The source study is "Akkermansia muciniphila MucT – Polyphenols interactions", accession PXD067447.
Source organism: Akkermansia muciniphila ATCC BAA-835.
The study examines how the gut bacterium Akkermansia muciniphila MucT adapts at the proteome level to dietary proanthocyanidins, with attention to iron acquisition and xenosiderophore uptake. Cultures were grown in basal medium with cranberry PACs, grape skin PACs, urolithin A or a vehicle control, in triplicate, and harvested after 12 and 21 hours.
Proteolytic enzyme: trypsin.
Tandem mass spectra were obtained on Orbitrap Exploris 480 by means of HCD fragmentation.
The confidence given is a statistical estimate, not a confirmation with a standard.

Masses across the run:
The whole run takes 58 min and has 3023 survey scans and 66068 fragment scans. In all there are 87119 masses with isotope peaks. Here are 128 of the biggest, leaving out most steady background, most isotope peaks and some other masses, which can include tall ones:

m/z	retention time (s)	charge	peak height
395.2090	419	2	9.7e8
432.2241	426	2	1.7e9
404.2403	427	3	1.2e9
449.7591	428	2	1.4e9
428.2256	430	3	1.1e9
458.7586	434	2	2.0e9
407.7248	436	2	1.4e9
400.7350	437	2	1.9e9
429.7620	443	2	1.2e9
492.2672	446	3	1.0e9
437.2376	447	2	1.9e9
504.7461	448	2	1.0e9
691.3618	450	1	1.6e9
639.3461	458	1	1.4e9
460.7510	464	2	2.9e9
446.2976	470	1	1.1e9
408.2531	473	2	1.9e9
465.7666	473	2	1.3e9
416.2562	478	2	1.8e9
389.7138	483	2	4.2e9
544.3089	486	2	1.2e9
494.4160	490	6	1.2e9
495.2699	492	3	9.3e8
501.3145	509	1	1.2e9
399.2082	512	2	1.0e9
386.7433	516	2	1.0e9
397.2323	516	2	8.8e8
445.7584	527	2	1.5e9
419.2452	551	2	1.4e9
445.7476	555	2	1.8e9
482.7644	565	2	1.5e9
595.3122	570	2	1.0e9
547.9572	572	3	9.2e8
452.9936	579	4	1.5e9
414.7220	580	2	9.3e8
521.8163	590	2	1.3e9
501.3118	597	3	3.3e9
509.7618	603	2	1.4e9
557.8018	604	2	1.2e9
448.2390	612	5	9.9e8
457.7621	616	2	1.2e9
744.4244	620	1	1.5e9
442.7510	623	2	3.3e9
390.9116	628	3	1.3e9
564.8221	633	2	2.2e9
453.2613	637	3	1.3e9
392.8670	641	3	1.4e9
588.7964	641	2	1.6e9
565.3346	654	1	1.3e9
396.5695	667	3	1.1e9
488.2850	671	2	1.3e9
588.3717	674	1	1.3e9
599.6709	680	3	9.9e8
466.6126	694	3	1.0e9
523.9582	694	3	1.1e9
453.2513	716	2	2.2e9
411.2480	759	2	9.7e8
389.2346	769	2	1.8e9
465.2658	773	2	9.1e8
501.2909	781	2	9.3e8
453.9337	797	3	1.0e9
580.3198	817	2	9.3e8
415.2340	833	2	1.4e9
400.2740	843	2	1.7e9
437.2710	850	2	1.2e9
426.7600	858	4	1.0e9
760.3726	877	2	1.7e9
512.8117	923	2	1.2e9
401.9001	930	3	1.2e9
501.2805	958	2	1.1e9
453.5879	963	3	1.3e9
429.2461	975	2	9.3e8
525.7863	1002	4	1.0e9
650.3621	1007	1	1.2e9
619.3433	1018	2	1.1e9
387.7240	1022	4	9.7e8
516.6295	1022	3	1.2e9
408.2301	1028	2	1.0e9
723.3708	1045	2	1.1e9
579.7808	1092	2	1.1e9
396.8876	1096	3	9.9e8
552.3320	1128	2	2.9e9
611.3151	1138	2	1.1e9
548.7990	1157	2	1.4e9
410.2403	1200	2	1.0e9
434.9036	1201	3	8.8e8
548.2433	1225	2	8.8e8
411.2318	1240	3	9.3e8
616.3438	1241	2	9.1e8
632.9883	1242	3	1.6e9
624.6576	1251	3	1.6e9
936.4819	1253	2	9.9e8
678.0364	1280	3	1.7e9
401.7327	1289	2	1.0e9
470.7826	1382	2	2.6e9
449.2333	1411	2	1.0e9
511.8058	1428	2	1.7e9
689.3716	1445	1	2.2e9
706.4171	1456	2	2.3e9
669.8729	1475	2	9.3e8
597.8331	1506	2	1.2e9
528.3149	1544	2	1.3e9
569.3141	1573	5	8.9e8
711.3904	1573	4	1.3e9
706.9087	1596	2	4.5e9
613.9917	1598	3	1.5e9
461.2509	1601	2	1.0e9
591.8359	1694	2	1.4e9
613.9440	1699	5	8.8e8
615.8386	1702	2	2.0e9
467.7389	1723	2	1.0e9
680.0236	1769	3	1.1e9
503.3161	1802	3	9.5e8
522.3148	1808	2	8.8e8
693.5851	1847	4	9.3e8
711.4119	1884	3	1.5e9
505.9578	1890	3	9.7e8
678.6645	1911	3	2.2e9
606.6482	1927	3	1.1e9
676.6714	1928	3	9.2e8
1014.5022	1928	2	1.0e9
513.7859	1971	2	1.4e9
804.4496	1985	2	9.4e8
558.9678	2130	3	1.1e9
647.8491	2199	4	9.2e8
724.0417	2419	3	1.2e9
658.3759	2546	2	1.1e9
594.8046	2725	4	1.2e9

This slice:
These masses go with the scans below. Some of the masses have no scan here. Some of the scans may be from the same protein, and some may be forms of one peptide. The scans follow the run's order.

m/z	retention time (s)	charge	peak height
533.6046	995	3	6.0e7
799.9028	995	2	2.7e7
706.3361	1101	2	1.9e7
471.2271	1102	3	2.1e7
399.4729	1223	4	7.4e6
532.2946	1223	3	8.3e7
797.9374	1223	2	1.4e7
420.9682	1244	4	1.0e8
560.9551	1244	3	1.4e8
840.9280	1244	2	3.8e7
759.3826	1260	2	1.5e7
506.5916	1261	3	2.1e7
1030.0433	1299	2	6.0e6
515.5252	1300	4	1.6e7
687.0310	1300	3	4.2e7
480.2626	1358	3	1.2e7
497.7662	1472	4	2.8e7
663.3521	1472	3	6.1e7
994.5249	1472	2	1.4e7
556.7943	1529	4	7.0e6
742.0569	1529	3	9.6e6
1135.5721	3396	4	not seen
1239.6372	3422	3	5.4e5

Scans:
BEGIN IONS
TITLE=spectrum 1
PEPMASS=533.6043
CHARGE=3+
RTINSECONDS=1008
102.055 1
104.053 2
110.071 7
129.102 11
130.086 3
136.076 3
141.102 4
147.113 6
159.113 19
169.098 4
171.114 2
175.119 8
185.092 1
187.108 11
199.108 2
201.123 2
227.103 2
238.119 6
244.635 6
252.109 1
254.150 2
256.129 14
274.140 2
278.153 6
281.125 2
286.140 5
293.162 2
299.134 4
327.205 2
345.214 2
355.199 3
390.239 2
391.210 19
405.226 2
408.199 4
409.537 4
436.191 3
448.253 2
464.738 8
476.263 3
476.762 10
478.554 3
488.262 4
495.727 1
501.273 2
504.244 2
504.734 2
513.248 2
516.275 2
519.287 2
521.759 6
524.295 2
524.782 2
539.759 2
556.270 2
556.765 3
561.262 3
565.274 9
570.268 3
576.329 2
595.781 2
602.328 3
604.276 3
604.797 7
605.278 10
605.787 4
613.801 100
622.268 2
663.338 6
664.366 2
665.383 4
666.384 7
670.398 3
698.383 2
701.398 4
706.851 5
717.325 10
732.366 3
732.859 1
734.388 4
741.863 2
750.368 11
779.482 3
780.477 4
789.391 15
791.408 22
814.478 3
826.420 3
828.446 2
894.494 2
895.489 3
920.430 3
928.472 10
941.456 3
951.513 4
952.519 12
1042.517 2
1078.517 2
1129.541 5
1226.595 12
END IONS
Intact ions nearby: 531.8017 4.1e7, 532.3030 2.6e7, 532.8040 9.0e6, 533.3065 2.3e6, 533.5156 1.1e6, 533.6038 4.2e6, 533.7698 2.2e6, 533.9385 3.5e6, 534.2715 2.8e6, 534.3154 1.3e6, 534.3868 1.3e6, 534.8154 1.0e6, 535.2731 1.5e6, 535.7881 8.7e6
Best candidate: VSSVPSNHGESIVMR
Match confidence: 99%
From: Type II secretion system protein E (Amuc_1586, B2ULL9)
Peak assignments: 613.80 y11²⁺, 791.41 y7, 159.11 a2, 256.13 b3-H2O, 1226.60 y11, 750.37 y14²⁺, 187.11 b2, 928.47 y8, 565.27 y10²⁺, 175.12 y1, 464.74 y8²⁺, 110.07 Imm-H, 604.80 y11-H2O²⁺, 521.76 y9²⁺, 663.34 y12²⁺, 706.85 y13²⁺, 1129.54 y10, 169.10 b2-H2O, 299.13 int PSN, 734.39 y6, 436.19 int PSNH, 556.77 y10-NH3²⁺, 355.20 b4-H2O, 405.23 y3, 1042.52 y9, 201.12 int SI, 274.14 b3, 513.25 y9-NH3²⁺, 104.05 Imm-M, 281.13 int PSN-H2O, 556.27 y10-H2O²⁺, 252.11 int NH, 102.06 Imm-E, 185.09 int PS
Probable co-eluting peptide: GPVIVTPTQR (2+, m/z 534.31): 254.15 b3, 602.33 y5, 701.40 y6, 814.48 y7

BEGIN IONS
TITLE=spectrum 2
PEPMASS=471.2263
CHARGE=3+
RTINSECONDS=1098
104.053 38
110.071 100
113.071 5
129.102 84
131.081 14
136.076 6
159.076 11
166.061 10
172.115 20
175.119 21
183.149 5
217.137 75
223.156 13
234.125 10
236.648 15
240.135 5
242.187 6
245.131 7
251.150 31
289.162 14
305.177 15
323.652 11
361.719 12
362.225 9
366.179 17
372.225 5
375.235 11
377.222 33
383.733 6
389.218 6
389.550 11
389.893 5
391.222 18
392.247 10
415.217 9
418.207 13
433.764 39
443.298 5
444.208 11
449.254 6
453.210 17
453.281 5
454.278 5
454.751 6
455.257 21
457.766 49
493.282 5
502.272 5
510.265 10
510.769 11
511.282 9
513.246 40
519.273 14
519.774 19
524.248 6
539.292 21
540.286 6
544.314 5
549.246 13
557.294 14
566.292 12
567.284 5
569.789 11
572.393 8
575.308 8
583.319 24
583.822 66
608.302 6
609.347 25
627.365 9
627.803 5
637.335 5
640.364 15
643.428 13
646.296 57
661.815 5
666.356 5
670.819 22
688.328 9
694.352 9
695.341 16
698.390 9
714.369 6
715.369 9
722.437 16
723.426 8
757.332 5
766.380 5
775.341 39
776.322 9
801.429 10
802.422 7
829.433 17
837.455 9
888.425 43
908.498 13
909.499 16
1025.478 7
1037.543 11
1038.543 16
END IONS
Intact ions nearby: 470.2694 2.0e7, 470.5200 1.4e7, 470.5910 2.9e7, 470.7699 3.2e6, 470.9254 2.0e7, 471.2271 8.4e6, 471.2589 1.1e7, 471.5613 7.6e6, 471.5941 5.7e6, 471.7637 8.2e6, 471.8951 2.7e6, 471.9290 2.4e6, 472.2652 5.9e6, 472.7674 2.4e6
Best candidate: ASDIHIEPMENR
Match confidence: 99%
From: Type II secretion system protein E (Amuc_1586, B2ULL9)
Peak assignments: 110.07 Imm-H, 646.30 y5, 888.43 y7, 513.25 y8²⁺, 775.34 y6, 104.05 Imm-M, 670.82 y11²⁺, 175.12 y1, 453.21 int SDIH, 366.18 int DIH, 131.08 a2, 289.16 y2, 549.25 y4, 418.21 y3, 323.65 y5²⁺, 569.79 y9²⁺, 159.08 b2, 1025.48 y8, 524.25 b5, 766.38 b7, 637.34 b6, 757.33 y6-H2O, 661.82 y11-H2O²⁺
Probable co-eluting peptide: MLKEADLHPSLR (3+, m/z 470.59): 245.13 b2, 375.24 y3, 502.27 b4, 609.35 y5, 722.44 y6, 837.46 y7, 908.50 y8, 1037.54 y9

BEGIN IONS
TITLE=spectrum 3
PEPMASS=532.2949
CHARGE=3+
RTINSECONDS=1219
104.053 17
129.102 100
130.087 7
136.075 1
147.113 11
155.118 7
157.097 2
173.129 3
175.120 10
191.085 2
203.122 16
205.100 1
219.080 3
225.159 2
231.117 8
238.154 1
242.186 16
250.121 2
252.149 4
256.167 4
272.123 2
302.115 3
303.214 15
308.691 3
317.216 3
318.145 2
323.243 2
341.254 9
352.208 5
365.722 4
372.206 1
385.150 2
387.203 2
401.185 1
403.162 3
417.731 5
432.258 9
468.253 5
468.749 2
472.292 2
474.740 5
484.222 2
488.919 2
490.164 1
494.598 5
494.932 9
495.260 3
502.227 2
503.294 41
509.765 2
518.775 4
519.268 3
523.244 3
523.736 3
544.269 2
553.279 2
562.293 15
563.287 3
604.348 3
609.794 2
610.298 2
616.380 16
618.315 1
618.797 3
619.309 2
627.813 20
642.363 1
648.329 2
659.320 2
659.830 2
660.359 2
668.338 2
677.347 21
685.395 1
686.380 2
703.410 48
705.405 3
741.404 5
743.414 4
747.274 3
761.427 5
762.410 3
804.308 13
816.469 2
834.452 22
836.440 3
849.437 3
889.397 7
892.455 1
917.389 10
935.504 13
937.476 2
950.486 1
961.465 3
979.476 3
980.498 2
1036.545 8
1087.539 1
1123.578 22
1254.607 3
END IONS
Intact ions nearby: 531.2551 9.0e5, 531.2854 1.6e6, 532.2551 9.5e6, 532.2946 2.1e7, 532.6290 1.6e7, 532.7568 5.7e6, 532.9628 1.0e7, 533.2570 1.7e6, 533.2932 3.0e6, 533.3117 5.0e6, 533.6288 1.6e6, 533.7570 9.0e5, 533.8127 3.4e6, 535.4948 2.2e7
Best candidate: LKVMSTTMSIAEKR
Match confidence: 99%
From: Type II secretion system protein E (Amuc_1586, B2ULL9)
Peak assignments: 703.41 y6, 503.29 y4, 1123.58 y10, 834.45 y7, 677.35 y12²⁺, 627.81 y11²⁺, 104.05 Imm-M, 203.12 int VM-CO, 616.38 y5, 242.19 b2, 562.29 y10²⁺, 303.21 y2, 935.50 y8, 175.12 y1, 494.93 y13³⁺ M+1, 341.25 b3, 432.26 y3, 1036.55 y9, 231.12 int VM, 494.60 y13³⁺, 761.43 b7, 741.40 y13²⁺, 352.21 y6²⁺, 468.25 y8²⁺, 417.73 y7²⁺, 518.78 y9²⁺, 743.41 b7-H2O, 252.15 y4²⁺, 308.69 y5²⁺, 1254.61 y11, 219.08 int MS, 323.24 b3-H2O, 509.77 y9-H2O²⁺, 668.34 y12-H2O²⁺, 225.16 b2-NH3, 686.38 y6-NH3, 472.29 b4, 191.09 int MS-CO, 372.21 b7-H2O²⁺, 642.36 b6-H2O, 892.46 b8, 685.40 y6-H2O

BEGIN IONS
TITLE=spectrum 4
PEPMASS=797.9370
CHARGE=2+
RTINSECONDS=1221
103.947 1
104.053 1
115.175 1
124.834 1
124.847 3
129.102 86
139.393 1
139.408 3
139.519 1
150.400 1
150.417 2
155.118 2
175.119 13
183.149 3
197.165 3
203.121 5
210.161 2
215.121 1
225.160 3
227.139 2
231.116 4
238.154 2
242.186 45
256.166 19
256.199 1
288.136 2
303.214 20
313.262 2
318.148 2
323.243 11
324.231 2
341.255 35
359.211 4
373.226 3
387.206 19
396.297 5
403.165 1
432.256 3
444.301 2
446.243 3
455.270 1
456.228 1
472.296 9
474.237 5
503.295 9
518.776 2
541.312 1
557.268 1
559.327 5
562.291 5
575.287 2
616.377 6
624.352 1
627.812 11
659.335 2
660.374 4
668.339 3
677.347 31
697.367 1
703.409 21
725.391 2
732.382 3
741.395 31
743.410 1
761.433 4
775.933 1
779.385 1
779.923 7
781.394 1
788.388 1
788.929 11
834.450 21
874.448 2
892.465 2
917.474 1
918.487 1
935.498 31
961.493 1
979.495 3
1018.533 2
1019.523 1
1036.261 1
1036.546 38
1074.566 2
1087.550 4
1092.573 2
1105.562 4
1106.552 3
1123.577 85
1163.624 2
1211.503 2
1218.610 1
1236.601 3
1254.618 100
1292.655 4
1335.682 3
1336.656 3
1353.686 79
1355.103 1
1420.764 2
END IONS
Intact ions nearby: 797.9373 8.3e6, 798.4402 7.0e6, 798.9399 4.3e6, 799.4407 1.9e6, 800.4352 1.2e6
The same neutral mass as scan 3, in a different charge state and at about the same time. Shared peaks include scan 3's y9, y9²⁺, y10, y10²⁺, y11, y11²⁺, y12²⁺ and y13²⁺.
Best candidate: LKVMSTTMSIAEKR
Match confidence: 99%
From: Type II secretion system protein E (Amuc_1586, B2ULL9)
Peak assignments: 1254.62 y11, 1123.58 y10, 1353.69 y12, 242.19 b2, 1036.55 y9, 341.26 b3, 741.40 y13²⁺, 935.50 y8, 677.35 y12²⁺, 834.45 y7, 703.41 y6, 303.21 y2, 175.12 y1, 627.81 y11²⁺, 323.24 b3-H2O, 788.93 p-H2O²⁺, 472.30 b4, 503.30 y4, 616.38 y5, 562.29 y10²⁺, 559.33 b5, 203.12 int VM-CO, 359.21 int KVM, 1105.56 y10-H2O, 231.12 int VM, 1292.66 b12, 660.37 b6, 1236.60 y11-H2O, 225.16 b2-NH3, 432.26 y3, 1335.68 y12-H2O, 1106.55 y10-NH3, 1336.66 y12-NH3, 668.34 y12-H2O²⁺, 979.50 b9, 446.24 int KVMS, 324.23 b3-NH3, 892.47 b8, 518.78 y9²⁺, 1092.57 b10, 1018.53 y9-H2O, 1420.76 b13, 313.26 a3, 1074.57 b10-H2O, 318.15 int VMS, 444.30 a4, 874.45 b8-H2O, 1163.62 b11, 541.31 b5-H2O, 743.41 b7-H2O, 961.49 b9-H2O, 1019.52 y9-NH3, 455.27 b4-NH3, 104.05 Imm-M

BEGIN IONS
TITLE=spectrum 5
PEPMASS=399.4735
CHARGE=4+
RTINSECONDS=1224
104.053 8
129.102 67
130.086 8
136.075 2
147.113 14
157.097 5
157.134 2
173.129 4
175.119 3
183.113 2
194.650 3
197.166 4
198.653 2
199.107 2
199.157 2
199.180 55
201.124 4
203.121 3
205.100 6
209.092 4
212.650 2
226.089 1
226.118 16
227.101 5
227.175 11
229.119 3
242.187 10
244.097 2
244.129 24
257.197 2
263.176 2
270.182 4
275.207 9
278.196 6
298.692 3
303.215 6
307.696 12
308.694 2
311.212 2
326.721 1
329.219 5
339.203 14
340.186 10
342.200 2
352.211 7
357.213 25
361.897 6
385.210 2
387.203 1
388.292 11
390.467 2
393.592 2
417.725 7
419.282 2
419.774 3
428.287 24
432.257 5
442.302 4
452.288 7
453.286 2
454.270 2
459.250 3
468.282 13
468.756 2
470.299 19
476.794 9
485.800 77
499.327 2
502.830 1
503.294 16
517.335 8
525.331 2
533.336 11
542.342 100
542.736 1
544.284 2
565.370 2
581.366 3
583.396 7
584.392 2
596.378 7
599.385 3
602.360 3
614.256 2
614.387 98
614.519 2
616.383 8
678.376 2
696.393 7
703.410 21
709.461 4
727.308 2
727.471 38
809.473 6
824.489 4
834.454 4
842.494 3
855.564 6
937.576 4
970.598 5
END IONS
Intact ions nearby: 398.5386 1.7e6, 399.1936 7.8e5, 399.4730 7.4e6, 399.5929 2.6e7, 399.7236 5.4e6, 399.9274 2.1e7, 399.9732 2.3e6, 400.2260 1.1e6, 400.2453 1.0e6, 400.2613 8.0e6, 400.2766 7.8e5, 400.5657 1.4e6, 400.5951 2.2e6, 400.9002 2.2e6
The same neutral mass as scan 3, at another charge and at about the same time. The peaks in common include scan 3's y3, y4, y5, y5²⁺, y6, y6²⁺, y7 and y7²⁺.
Best candidate: LKVMSTTMSIAEKR
Match confidence: 90%
From: Type II secretion system protein E (Amuc_1586, B2ULL9)
Peak assignments: 703.41 y6, 503.29 y4, 242.19 b2, 104.05 Imm-M, 616.38 y5, 352.21 y6²⁺, 417.73 y7²⁺, 303.22 y2, 432.26 y3, 834.45 y7, 175.12 y1, 459.25 y8-H2O²⁺, 308.69 y5²⁺
Probable co-eluting peptide: LLDKLPEIKK (3+, m/z 399.59): 147.11 y1, 227.18 b2, 275.21 y2, 342.20 b3, 388.29 y3, 470.30 b4, 517.34 y4, 614.39 y5, 727.47 y6, 809.47 b7, 855.56 y7, 970.60 y8

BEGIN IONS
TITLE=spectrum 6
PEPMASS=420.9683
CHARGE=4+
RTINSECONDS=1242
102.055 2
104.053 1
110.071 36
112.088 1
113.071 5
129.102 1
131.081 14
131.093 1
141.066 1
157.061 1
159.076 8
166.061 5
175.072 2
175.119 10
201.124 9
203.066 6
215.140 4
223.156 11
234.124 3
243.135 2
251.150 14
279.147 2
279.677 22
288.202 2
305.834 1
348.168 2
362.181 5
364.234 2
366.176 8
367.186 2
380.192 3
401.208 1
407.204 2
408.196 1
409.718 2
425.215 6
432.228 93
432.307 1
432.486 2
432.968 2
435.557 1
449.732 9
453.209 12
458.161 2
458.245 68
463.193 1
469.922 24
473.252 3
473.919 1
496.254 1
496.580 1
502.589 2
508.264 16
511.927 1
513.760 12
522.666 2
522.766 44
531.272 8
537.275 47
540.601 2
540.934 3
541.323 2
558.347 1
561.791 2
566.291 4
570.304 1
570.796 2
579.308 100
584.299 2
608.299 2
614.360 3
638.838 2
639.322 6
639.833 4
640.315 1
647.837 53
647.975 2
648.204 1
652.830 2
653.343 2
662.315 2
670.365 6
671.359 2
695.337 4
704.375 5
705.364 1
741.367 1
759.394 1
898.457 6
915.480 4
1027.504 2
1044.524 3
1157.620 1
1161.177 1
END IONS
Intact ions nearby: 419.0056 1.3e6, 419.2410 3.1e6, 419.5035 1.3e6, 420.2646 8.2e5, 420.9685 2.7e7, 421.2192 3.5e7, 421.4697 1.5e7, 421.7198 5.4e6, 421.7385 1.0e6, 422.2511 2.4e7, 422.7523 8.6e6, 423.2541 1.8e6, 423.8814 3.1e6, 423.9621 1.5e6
Against scan 2, this peptide measures about 269.19 Da heavier. Shared peaks include that scan's b2 and y1. Shifted by that mass, divided by the ion's charge: scan 2's y2 to 558.35 (y4 here), y5 to 915.48 (y7 here), y5²⁺ to 458.25 (y7²⁺ here), y6 to 1044.52 (y8 here), y8²⁺ to 647.84 (y10²⁺ here).
Best candidate: ASDIHIEPMENRLR
Match confidence: 99%
From: Type II secretion system protein E (Amuc_1586, B2ULL9)
Peak assignments: 579.31 y9²⁺, 432.23 y10³⁺, 458.25 y7²⁺, 647.84 y10²⁺, 537.28 y13³⁺, 522.77 y8²⁺, 110.07 Imm-H, 469.92 y11³⁺, 279.68 y4²⁺, 508.26 y12³⁺, 251.15 int IH, 131.08 a2, 453.21 int SDIH, 513.76 y8-H2O²⁺, 223.16 int IH-CO, 175.12 y1, 449.73 y7-NH3²⁺, 366.18 int DIH, 159.08 b2, 898.46 y7-NH3, 639.32 y10-NH3²⁺, 203.07 int SD, 670.37 y5-NH3, 704.38 y11²⁺, 362.18 int HIE-H2O, 915.48 y7, 215.14 int IE-CO, 380.19 int HIE, 1044.52 y8, 541.32 y4-NH3, 364.23 int IHI, 288.20 y2, 570.80 y9-NH3²⁺, 1027.50 y8-NH3, 175.07 int SD-CO, 102.06 Imm-E, 409.72 y6²⁺, 638.84 y10-H2O²⁺, 243.14 int IE, 104.05 Imm-M, 570.30 y9-H2O²⁺, 558.35 y4, 141.07 b2-H2O, 305.83 y7³⁺, 741.37 int PMENRL, 401.21 y6-NH3²⁺, 112.09 Imm-R-NH3

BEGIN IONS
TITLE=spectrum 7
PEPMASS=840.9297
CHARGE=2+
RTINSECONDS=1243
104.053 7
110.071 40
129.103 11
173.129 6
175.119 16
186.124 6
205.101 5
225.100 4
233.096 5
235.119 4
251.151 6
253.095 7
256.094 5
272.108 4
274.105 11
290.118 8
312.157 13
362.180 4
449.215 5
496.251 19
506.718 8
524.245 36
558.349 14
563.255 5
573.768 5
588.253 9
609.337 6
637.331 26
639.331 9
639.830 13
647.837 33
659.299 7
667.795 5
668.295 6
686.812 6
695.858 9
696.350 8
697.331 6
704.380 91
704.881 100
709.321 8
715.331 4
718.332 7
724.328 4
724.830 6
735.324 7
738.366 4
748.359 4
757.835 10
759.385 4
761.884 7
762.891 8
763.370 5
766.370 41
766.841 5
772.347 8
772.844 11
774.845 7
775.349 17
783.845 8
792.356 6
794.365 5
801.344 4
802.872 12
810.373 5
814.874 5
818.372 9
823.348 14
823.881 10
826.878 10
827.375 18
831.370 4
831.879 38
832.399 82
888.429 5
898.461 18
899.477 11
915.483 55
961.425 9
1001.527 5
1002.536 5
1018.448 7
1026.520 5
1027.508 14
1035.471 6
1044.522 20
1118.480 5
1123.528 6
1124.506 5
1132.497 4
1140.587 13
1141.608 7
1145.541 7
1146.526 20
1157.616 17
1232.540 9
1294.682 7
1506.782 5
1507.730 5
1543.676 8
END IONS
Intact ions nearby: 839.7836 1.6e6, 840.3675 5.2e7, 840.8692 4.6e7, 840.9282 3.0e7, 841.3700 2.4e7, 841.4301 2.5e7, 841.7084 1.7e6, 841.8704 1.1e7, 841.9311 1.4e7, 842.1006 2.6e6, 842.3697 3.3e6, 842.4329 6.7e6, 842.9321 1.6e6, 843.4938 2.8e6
The same neutral mass as scan 6, in a different charge state and at about the same time. Recurring here: that scan's y1, y4, y7, y8, y10²⁺ and y11²⁺.
Best candidate: ASDIHIEPMENRLR
Match confidence: 99%
From: Type II secretion system protein E (Amuc_1586, B2ULL9)
Peak assignments: 704.88 y11²⁺ M+1, 704.38 y11²⁺, 915.48 y7, 766.37 b7, 110.07 Imm-H, 524.25 b5, 647.84 y10²⁺, 637.33 b6, 1044.52 y8, 496.25 a5, 898.46 y7-NH3, 1157.62 y9, 175.12 y1, 1027.51 y8-NH3, 558.35 y4, 1140.59 y9-NH3, 639.83 y10-NH3²⁺ M+1, 274.11 b3, 639.33 y10-NH3²⁺, 695.86 y11-NH3²⁺, 104.05 Imm-M, 761.88 y12²⁺, 1294.68 y10, 609.34 a6, 697.33 b12²⁺, 251.15 int IH, 1026.52 y8-H2O, 256.09 b3-H2O, 748.36 b7-H2O

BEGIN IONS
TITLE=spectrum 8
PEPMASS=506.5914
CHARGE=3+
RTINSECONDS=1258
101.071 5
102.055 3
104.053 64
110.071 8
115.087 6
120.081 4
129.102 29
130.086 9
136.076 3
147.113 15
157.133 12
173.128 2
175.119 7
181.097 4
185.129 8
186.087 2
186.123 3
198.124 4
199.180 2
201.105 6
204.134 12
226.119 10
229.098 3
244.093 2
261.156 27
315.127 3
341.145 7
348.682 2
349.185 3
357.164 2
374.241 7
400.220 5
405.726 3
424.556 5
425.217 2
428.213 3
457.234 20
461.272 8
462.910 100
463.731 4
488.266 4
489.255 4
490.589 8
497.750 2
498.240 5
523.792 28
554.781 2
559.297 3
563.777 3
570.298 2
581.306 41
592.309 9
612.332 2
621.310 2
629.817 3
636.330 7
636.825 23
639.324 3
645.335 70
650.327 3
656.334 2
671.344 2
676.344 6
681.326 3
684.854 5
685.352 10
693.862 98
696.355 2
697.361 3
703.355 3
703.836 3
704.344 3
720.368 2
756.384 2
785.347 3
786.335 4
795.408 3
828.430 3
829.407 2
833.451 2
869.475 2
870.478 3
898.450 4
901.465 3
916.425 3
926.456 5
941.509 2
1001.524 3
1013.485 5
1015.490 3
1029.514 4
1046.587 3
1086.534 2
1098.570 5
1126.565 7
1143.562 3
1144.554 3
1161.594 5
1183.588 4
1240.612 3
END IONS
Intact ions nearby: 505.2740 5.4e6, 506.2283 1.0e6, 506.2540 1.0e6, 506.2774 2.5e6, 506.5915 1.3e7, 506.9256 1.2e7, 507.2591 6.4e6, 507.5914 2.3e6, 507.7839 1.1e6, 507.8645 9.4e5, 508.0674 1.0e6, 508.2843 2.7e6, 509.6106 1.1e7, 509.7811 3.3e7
Best candidate: MPQDGRIQMSIGGK
Match confidence: 99%
From: Type II secretion system protein E (Amuc_1586, B2ULL9)
Peak assignments: 462.91 y13³⁺, 693.86 y13²⁺, 645.34 y12²⁺, 104.05 Imm-M, 581.31 y11²⁺, 129.10 y1-H2O, 523.79 y10²⁺, 261.16 y3, 636.83 y12-NH3²⁺, 147.11 y1, 204.13 y2, 685.35 y13-NH3²⁺, 226.12 int PQ, 592.31 y6, 130.09 y1-NH3, 461.27 y5, 636.33 y12-H2O²⁺, 374.24 y4, 341.15 int PQD, 201.11 a2, 1161.59 y11, 101.07 Imm-Q, 684.85 y13-H2O²⁺, 926.46 b8, 463.73 b8²⁺, 198.12 int PQ-CO, 186.12 y2-H2O, 1046.59 y10, 229.10 b2, 703.36 y7-NH3, 720.37 y7, 833.45 y8, 244.09 int QD, 357.16 b3

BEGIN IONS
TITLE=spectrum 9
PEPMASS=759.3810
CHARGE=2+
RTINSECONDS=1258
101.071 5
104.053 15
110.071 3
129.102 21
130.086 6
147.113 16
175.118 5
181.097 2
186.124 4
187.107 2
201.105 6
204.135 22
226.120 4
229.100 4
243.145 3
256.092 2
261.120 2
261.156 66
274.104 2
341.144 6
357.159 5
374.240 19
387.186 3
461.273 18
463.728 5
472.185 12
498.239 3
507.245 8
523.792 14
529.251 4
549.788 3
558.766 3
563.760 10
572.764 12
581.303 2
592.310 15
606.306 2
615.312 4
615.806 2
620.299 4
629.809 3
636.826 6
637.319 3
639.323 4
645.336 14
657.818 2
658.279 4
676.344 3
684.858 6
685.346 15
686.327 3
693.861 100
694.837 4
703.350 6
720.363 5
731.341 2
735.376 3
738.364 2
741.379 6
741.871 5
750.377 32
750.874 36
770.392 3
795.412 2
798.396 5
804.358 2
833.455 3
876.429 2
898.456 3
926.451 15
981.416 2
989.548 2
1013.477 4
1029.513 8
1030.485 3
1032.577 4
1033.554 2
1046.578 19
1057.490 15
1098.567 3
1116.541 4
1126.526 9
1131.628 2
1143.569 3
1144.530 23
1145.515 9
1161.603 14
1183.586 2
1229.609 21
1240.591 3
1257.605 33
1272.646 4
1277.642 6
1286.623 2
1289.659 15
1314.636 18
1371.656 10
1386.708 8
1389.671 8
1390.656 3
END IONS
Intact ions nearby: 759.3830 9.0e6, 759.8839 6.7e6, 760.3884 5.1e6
The same neutral mass as scan 8, at another charge and at about the same time. Recurring here: scan 8's y7, y8, y10, y10²⁺, y11, y11²⁺, y12²⁺ and y13²⁺.
Best candidate: MPQDGRIQMSIGGK
Match confidence: 99%
From: Type II secretion system protein E (Amuc_1586, B2ULL9)
Peak assignments: 693.86 y13²⁺, 261.16 y3, 750.87 p-NH3²⁺, 1257.61 b11, 750.38 p-H2O²⁺, 1144.53 b10, 204.14 y2, 1229.61 a11, 129.10 y1-H2O, 1046.58 y10, 374.24 y4, 461.27 y5, 1314.64 b12, 147.11 y1, 592.31 y6, 104.05 Imm-M, 1289.66 y12, 1057.49 b9, 685.35 y13-NH3²⁺, 926.45 b8, 523.79 y10²⁺, 645.34 y12²⁺, 1161.60 y11, 472.19 b4, 572.76 b10²⁺, 563.76 b10-H2O²⁺, 1371.66 b13, 1126.53 b10-H2O, 1386.71 y13, 703.35 y7-NH3, 684.86 y13-H2O²⁺, 636.83 y12-NH3²⁺, 201.11 a2, 341.14 int PQD, 130.09 y1-NH3, 798.40 b7, 357.16 b3, 463.73 b8²⁺, 101.07 Imm-Q, 720.36 y7, 229.10 b2, 226.12 int PQ, 529.25 b9²⁺, 186.12 y2-H2O, 620.30 b11-H2O²⁺, 1272.65 y12-NH3, 833.46 y8, 1240.59 b11-NH3, 686.33 b13²⁺, 243.15 y3-H2O, 898.46 a8, 989.55 y9, 657.82 b12²⁺, 581.30 y11²⁺, 187.11 y2-NH3

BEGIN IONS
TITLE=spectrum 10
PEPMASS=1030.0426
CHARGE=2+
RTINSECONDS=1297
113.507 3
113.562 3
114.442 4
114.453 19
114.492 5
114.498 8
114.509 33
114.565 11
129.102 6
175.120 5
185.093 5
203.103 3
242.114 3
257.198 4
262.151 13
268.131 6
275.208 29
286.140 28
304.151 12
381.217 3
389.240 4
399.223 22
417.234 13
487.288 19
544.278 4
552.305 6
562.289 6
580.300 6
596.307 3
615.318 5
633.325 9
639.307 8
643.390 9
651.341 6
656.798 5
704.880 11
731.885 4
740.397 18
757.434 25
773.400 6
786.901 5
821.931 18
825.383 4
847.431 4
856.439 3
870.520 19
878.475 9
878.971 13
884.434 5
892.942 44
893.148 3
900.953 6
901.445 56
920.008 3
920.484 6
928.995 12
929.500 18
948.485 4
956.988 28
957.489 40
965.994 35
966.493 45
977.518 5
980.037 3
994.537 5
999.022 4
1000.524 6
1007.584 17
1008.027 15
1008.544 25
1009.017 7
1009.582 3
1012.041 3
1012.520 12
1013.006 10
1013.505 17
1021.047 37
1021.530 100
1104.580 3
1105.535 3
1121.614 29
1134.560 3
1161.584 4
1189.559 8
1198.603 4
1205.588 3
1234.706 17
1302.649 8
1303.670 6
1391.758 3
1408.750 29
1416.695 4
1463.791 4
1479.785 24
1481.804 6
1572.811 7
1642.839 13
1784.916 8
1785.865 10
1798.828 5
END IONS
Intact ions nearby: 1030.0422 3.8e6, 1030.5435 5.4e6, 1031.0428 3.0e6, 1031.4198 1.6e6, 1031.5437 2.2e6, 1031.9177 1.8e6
Best candidate: TTTLYAC[Propionamide]LNHINRPDKK
Match confidence: 90%
From: Type II secretion system protein E (Amuc_1586, B2ULL9)
Peak assignments: 1021.53 p-NH3²⁺, 892.94 b15²⁺, 957.49 b16²⁺ M+1, 1021.05 p-H2O²⁺, 275.21 y2, 1121.61 y9, 1408.75 y11, 286.14 b3-H2O, 956.99 b16²⁺, 757.43 y6, 1479.79 y12, 399.22 b4-H2O, 487.29 y4, 870.52 y7, 740.40 y12²⁺, 821.93 y13²⁺, 929.50 y15²⁺ M+1, 1007.58 y8, 1234.71 y10, 878.97 y14²⁺ M+1, 1642.84 y13, 417.23 b4, 304.15 b3, 929.00 y15²⁺, 704.88 y11²⁺, 643.39 y5, 878.48 y14²⁺, 633.33 b6-H2O, 1189.56 b10, 1302.65 b11, 1572.81 b13, 562.29 b5-H2O, 920.48 y15-NH3²⁺, 580.30 b5, 552.31 y9-H2O²⁺, 651.34 b6, 129.10 y1-H2O, 185.09 b2-H2O, 884.43 b15-NH3²⁺, 786.90 b13²⁺, 389.24 a4, 731.89 y12-NH3²⁺, 825.38 b7, 1416.70 b12, 948.49 b16-NH3²⁺, 257.20 y2-H2O, 203.10 b2, 1104.58 y9-NH3

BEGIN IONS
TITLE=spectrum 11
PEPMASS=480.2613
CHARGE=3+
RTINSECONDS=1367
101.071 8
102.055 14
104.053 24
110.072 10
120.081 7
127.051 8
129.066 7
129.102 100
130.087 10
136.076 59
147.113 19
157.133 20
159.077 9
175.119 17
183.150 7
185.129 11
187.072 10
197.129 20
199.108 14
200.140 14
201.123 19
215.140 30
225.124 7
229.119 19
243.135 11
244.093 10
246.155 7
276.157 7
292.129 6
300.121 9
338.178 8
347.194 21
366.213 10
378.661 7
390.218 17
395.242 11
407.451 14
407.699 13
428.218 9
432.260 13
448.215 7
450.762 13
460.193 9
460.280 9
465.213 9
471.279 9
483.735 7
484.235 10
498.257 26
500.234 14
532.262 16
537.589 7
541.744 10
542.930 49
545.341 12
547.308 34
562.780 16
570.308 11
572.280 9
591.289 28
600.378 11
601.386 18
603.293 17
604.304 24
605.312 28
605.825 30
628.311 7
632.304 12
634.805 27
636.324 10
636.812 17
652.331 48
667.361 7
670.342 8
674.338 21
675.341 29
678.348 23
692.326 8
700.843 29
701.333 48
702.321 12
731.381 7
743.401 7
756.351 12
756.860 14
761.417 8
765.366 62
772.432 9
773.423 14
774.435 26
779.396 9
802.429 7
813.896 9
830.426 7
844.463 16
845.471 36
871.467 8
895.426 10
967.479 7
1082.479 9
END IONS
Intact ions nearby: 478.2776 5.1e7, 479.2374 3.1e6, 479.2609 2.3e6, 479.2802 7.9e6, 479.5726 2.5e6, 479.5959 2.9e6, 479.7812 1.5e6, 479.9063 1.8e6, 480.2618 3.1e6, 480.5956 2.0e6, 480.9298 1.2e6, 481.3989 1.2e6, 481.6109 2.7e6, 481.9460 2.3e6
Against scan 4, this peptide measures about 156.10 Da lighter. Shifted by that mass: scan 4's y2 to 147.11 (y1 here), y3 to 276.16 (y2 here), y4 to 347.19 (y3 here), y5 to 460.28 (y4 here), y6 to 547.31 (y5 here).
Best candidate: LKVMSTTMSIAEK
Match confidence: 90%
From: Type II secretion system protein E (Amuc_1586, B2ULL9)
Peak assignments: 129.10 y1-H2O, 547.31 y5, 104.05 Imm-M, 678.35 y6, 347.19 y3, 147.11 y1, 102.06 Imm-E, 130.09 y1-NH3, 484.24 y9²⁺, 779.40 y7, 460.28 y4, 761.42 b7, 276.16 y2, 743.40 b7-H2O, 967.48 y9

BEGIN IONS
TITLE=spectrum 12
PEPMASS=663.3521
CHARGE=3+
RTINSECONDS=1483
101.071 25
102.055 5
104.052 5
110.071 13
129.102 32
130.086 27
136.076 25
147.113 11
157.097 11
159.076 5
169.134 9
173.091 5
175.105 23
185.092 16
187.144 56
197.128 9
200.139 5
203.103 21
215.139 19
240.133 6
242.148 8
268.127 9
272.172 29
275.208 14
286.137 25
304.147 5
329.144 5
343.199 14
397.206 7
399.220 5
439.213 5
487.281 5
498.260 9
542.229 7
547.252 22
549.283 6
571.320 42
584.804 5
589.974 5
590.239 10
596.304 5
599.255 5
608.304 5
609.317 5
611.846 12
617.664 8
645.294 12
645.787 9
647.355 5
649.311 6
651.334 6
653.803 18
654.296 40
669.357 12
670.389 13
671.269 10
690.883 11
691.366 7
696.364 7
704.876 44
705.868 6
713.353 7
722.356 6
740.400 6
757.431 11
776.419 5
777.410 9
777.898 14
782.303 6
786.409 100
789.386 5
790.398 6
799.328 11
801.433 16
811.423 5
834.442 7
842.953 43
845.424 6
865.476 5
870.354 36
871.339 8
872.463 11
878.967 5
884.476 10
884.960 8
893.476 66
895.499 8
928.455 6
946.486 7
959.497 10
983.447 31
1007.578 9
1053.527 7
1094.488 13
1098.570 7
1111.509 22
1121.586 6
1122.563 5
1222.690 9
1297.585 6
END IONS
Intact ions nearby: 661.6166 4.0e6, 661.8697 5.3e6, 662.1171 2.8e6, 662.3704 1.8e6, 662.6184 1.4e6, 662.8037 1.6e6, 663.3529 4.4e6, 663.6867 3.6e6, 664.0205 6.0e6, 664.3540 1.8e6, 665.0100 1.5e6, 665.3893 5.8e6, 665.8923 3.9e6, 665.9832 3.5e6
Relative to scan 10, the neutral mass is about 71.04 Da lighter. The peaks in common include scan 10's b2, b3, b6, y2, y6 and y8. Shifted by that mass, divided by the ion's charge: scan 10's y11²⁺ to 669.36, y12²⁺ to 704.88, y13²⁺ to 786.41, y14²⁺ to 842.95, y15²⁺ to 893.48.
Best candidate: TTTLYACLNHINRPDKK
Match confidence: 99%
From: Type II secretion system protein E (Amuc_1586, B2ULL9)
Peak assignments: 786.41 y13²⁺, 893.48 y15²⁺, 704.88 y12²⁺, 842.95 y14²⁺, 129.10 y1-H2O, 130.09 y1-NH3, 286.14 b3-H2O, 136.08 Imm-Y, 175.11 a2, 203.10 b2, 185.09 b2-H2O, 275.21 y2, 777.90 y13-NH3²⁺, 110.07 Imm-H, 669.36 y11²⁺, 757.43 y6, 147.11 y1, 884.48 y15-H2O²⁺, 777.41 y13-H2O²⁺, 1007.58 y8, 884.96 y15-NH3²⁺, 834.44 y14-NH3²⁺, 696.36 y12-NH3²⁺, 740.40 y6-NH3, 651.33 b6, 399.22 b4-H2O, 304.15 b3

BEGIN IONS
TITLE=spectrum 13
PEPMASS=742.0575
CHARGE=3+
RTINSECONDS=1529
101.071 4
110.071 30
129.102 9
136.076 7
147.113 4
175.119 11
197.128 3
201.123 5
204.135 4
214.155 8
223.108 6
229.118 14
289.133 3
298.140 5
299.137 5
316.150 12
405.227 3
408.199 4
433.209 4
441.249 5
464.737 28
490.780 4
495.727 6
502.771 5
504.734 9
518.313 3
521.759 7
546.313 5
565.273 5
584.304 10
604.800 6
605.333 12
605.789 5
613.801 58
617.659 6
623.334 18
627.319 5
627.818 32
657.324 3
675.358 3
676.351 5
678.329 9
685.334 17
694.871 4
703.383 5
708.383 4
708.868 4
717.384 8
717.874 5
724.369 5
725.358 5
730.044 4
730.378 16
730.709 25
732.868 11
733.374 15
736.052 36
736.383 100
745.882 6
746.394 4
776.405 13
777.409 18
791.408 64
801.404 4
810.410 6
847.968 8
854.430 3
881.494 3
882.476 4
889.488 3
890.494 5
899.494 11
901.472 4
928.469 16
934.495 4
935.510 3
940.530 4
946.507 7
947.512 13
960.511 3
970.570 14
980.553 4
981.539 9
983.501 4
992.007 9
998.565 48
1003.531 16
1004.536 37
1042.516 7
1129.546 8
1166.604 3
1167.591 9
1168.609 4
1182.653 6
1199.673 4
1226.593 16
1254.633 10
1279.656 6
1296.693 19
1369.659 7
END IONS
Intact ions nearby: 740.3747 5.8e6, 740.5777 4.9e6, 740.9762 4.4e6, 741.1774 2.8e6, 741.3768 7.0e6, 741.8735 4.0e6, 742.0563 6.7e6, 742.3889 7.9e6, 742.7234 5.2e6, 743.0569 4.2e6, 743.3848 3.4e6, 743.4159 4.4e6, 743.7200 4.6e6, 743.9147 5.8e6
Against scan 1, this peptide measures about 625.36 Da heavier. The peaks in common include scan 1's y8, y8²⁺, y9, y9²⁺, y10, y10²⁺, y11 and y11²⁺. Shifted by that mass: that scan's b3 to 899.49 (b8 here).
Best candidate: QIDLRVSSVPSNHGESIVMR
Match confidence: 99%
From: Type II secretion system protein E (Amuc_1586, B2ULL9)
Peak assignments: 736.38 p-NH3³⁺, 791.41 y7, 613.80 y11²⁺, 998.57 b9, 736.05 p-H2O³⁺, 110.07 Imm-H, 464.74 y8²⁺, 1296.69 b12, 623.33 y17³⁺, 1226.59 y11, 928.47 y8, 970.57 a9, 175.12 y1, 899.49 b8, 992.01 y18²⁺, 981.54 b9-NH3, 214.16 a2, 1129.55 y10, 717.38 b13²⁺, 521.76 y9²⁺, 1042.52 y9, 1279.66 b12-NH3, 1182.65 b11, 604.80 y11-H2O²⁺, 745.88 b14²⁺, 810.41 b15²⁺, 299.14 int PSN, 201.12 int SI, 441.25 b8-H2O²⁺, 565.27 y10²⁺, 980.55 b9-H2O, 934.50 y17²⁺, 882.48 b8-NH3, 801.40 b15-H2O²⁺, 490.78 b9-H2O²⁺, 901.47 b17-H2O²⁺, 708.87 b13-NH3²⁺, 101.07 a1, 983.50 y18-NH3²⁺, 405.23 y3, 289.13 y2-NH3, 518.31 y4, 881.49 b8-H2O, 197.13 int VP
Probable co-eluting peptide: IDSYGGITERWGK (2+, m/z 741.37): 147.11 y1, 204.14 y2, 229.12 b2, 316.15 b3, 546.31 y4, 675.36 y5, 776.41 y6, 889.49 y7, 946.51 y8, 1003.53 y9

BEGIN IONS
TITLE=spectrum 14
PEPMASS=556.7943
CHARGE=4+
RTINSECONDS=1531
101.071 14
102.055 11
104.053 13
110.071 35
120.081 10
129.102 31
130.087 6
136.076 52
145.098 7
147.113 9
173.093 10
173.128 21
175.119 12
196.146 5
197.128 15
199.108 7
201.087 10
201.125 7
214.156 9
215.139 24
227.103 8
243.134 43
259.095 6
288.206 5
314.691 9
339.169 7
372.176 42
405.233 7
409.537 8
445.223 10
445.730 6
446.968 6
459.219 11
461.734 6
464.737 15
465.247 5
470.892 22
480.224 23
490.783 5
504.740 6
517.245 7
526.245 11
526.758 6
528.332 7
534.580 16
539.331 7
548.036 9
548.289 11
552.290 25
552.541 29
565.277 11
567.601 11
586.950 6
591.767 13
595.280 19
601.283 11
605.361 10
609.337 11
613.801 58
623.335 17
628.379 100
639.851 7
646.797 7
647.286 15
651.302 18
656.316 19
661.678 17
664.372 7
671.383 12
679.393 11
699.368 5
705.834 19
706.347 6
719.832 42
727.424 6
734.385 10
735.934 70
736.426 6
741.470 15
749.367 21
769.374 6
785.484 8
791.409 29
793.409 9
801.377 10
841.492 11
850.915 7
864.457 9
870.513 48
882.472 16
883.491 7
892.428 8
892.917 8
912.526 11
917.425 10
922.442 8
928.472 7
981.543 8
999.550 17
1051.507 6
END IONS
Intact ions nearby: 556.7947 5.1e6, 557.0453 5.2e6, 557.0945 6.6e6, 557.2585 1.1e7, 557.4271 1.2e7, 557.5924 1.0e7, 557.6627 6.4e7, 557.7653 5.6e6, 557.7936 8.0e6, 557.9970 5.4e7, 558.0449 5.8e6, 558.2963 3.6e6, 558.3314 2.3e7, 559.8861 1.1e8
Same neutral mass as scan 13, at another charge and at about the same time. Recurring here: that scan's y1, y3, y7, y8, y8²⁺, y10²⁺, y11²⁺ and y17³⁺.
Best candidate: QIDLRVSSVPSNHGESIVMR
Match confidence: 99%
From: Type II secretion system protein E (Amuc_1586, B2ULL9)
Peak assignments: 613.80 y11²⁺, 110.07 Imm-H, 552.54 p-NH3⁴⁺, 791.41 y7, 552.29 p-H2O⁴⁺, 661.68 y18³⁺, 623.34 y17³⁺, 882.47 b8-NH3, 464.74 y8²⁺, 101.07 a1, 104.05 Imm-M, 175.12 y1, 565.28 y10²⁺, 609.34 b5-NH3, 102.06 Imm-E, 734.39 y6, 214.16 a2, 409.54 y11³⁺, 981.54 b9-NH3, 928.47 y8, 339.17 b3-H2O, 639.85 b12-H2O²⁺, 405.23 y3, 490.78 b9-H2O²⁺, 699.37 y19³⁺

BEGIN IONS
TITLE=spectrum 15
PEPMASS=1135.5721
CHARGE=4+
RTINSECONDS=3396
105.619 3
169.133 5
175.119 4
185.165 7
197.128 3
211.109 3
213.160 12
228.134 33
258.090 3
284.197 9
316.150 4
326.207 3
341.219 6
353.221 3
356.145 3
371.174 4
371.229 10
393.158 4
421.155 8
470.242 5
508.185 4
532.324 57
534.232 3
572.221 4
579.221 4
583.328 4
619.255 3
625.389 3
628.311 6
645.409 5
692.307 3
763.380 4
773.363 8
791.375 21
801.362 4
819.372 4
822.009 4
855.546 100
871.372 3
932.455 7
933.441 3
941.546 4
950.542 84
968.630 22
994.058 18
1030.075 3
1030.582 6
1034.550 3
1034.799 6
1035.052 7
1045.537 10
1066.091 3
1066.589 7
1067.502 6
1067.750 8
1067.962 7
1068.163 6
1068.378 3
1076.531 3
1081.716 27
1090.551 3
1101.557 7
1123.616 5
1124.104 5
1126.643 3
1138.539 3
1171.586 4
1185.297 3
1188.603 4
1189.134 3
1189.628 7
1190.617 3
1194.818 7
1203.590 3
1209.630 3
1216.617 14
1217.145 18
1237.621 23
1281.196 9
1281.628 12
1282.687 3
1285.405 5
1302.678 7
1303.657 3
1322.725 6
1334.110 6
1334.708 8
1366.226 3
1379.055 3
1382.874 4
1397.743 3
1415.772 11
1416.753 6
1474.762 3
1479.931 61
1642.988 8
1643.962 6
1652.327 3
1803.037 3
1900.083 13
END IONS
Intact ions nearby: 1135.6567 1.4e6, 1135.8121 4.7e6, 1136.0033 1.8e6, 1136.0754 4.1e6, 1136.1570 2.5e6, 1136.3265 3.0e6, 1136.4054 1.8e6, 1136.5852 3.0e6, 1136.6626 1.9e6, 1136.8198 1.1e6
Best candidate: LNEFYRDLSVPEETDGLEGEDAPIIRLVQQMLTDAFKMR
Match confidence: 60%
From: Type II secretion system protein E (Amuc_1586, B2ULL9), if the peptide is right
Peak assignments: 228.13 b2, 1237.62 b10, 1101.56 y29³⁺, 1066.59 y18²⁺ M+1, 1030.58 y17²⁺, 1123.62 y19²⁺, 175.12 y1, 1066.09 y18²⁺, 1366.23 y24²⁺, 1209.63 a10, 211.11 b2-NH3, 933.44 b16²⁺, 1138.54 b9
Probable co-eluting peptide: IVASPGCYPTSILLPLIPLFR (2+, m/z 1135.66): 213.16 b2, 284.20 b3, 371.23 b4, 532.32 y4, 628.31 b7, 645.41 y5, 791.38 b8, 855.55 y7, 968.63 y8, 1081.72 y9, 1302.68 b13, 1382.87 y12, 1479.93 y13, 1642.99 y14, 1803.04 y16, 1900.08 y17

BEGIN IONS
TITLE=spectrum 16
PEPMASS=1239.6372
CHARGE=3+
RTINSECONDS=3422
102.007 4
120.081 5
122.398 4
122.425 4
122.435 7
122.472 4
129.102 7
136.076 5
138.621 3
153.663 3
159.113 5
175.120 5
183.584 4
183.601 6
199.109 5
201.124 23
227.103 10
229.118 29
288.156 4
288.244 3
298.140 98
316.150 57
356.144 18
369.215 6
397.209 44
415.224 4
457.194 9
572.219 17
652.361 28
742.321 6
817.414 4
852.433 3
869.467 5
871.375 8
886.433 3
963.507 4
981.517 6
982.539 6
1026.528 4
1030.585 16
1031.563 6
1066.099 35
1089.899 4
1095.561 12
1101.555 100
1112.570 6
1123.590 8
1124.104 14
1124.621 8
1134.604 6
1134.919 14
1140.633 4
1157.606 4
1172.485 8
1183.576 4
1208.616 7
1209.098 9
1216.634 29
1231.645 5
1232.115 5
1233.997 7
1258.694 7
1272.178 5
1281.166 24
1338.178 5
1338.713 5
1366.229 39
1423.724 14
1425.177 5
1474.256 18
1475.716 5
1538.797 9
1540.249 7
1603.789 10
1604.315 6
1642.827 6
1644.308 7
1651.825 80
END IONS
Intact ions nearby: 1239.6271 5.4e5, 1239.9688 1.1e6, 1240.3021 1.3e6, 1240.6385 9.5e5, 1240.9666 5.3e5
Best candidate: DLSVPEETDGLEGEDAPIIRLVQQMLTDAFKMR
Match confidence: 90%
From: Type II secretion system protein E (Amuc_1586, B2ULL9)
Peak assignments: 298.14 b3-H2O, 1651.83 y29²⁺, 316.15 b3, 397.21 b4-H2O, 1366.23 y24²⁺, 1066.10 y18²⁺, 229.12 b2, 1216.63 y21²⁺, 652.36 y5, 1281.17 y22²⁺, 201.12 a2, 356.14 int PEE, 1474.26 y26²⁺, 572.22 int PEETD, 1030.59 y17²⁺, 1423.72 y25²⁺, 227.10 int PE, 457.19 int PEET, 1538.80 y27²⁺, 1123.59 y19²⁺, 1642.83 y29-H2O²⁺, 1112.57 y9, 981.52 y8, 1475.72 b27²⁺, 175.12 y1, 1272.18 y22-H2O²⁺, 199.11 int PE-CO, 120.08 Imm-F, 963.51 y8-H2O, 415.22 b4, 288.16 a3

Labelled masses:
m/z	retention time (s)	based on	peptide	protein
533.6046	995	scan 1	VSSVPSNHGESIVMR	Type II secretion system protein E (B2ULL9)
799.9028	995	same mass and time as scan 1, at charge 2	VSSVPSNHGESIVMR	Type II secretion system protein E (B2ULL9)
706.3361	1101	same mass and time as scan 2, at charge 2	ASDIHIEPMENR	Type II secretion system protein E (B2ULL9)
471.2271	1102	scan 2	ASDIHIEPMENR	Type II secretion system protein E (B2ULL9)
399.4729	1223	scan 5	LKVMSTTMSIAEKR	Type II secretion system protein E (B2ULL9)
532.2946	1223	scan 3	LKVMSTTMSIAEKR	Type II secretion system protein E (B2ULL9)
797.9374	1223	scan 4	LKVMSTTMSIAEKR	Type II secretion system protein E (B2ULL9)
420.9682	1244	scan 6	ASDIHIEPMENRLR	Type II secretion system protein E (B2ULL9)
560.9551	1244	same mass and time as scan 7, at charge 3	ASDIHIEPMENRLR	Type II secretion system protein E (B2ULL9)
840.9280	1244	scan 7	ASDIHIEPMENRLR	Type II secretion system protein E (B2ULL9)
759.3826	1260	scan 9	MPQDGRIQMSIGGK	Type II secretion system protein E (B2ULL9)
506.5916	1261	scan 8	MPQDGRIQMSIGGK	Type II secretion system protein E (B2ULL9)
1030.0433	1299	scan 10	TTTLYAC[Propionamide]LNHINRPDKK	Type II secretion system protein E (B2ULL9)
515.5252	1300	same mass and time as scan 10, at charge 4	TTTLYAC[Propionamide]LNHINRPDKK	Type II secretion system protein E (B2ULL9)
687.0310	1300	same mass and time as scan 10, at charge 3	TTTLYAC[Propionamide]LNHINRPDKK	Type II secretion system protein E (B2ULL9)
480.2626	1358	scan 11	LKVMSTTMSIAEK	Type II secretion system protein E (B2ULL9)
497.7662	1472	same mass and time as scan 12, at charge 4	TTTLYACLNHINRPDKK	Type II secretion system protein E (B2ULL9)
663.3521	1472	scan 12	TTTLYACLNHINRPDKK	Type II secretion system protein E (B2ULL9)
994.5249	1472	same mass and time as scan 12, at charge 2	TTTLYACLNHINRPDKK	Type II secretion system protein E (B2ULL9)
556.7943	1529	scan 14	QIDLRVSSVPSNHGESIVMR	Type II secretion system protein E (B2ULL9)
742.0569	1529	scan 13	QIDLRVSSVPSNHGESIVMR	Type II secretion system protein E (B2ULL9)
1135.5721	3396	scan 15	LNEFYRDLSVPEETDGLEGEDAPIIRLVQQMLTDAFKMR (uncertain)	Type II secretion system protein E (B2ULL9), if the peptide is right
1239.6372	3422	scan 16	DLSVPEETDGLEGEDAPIIRLVQQMLTDAFKMR	Type II secretion system protein E (B2ULL9)

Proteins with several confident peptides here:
- Scans 1, 2, 3, 4, 5, 6, 7, 8, 9, 10, 11, 12, 13, 14 and 16: 9 peptides of Type II secretion system protein E (Amuc_1586, B2ULL9). These scans cover residues 143-189, 216-263 and 309-325 of its 546 residues. Scan 15 may belong here too.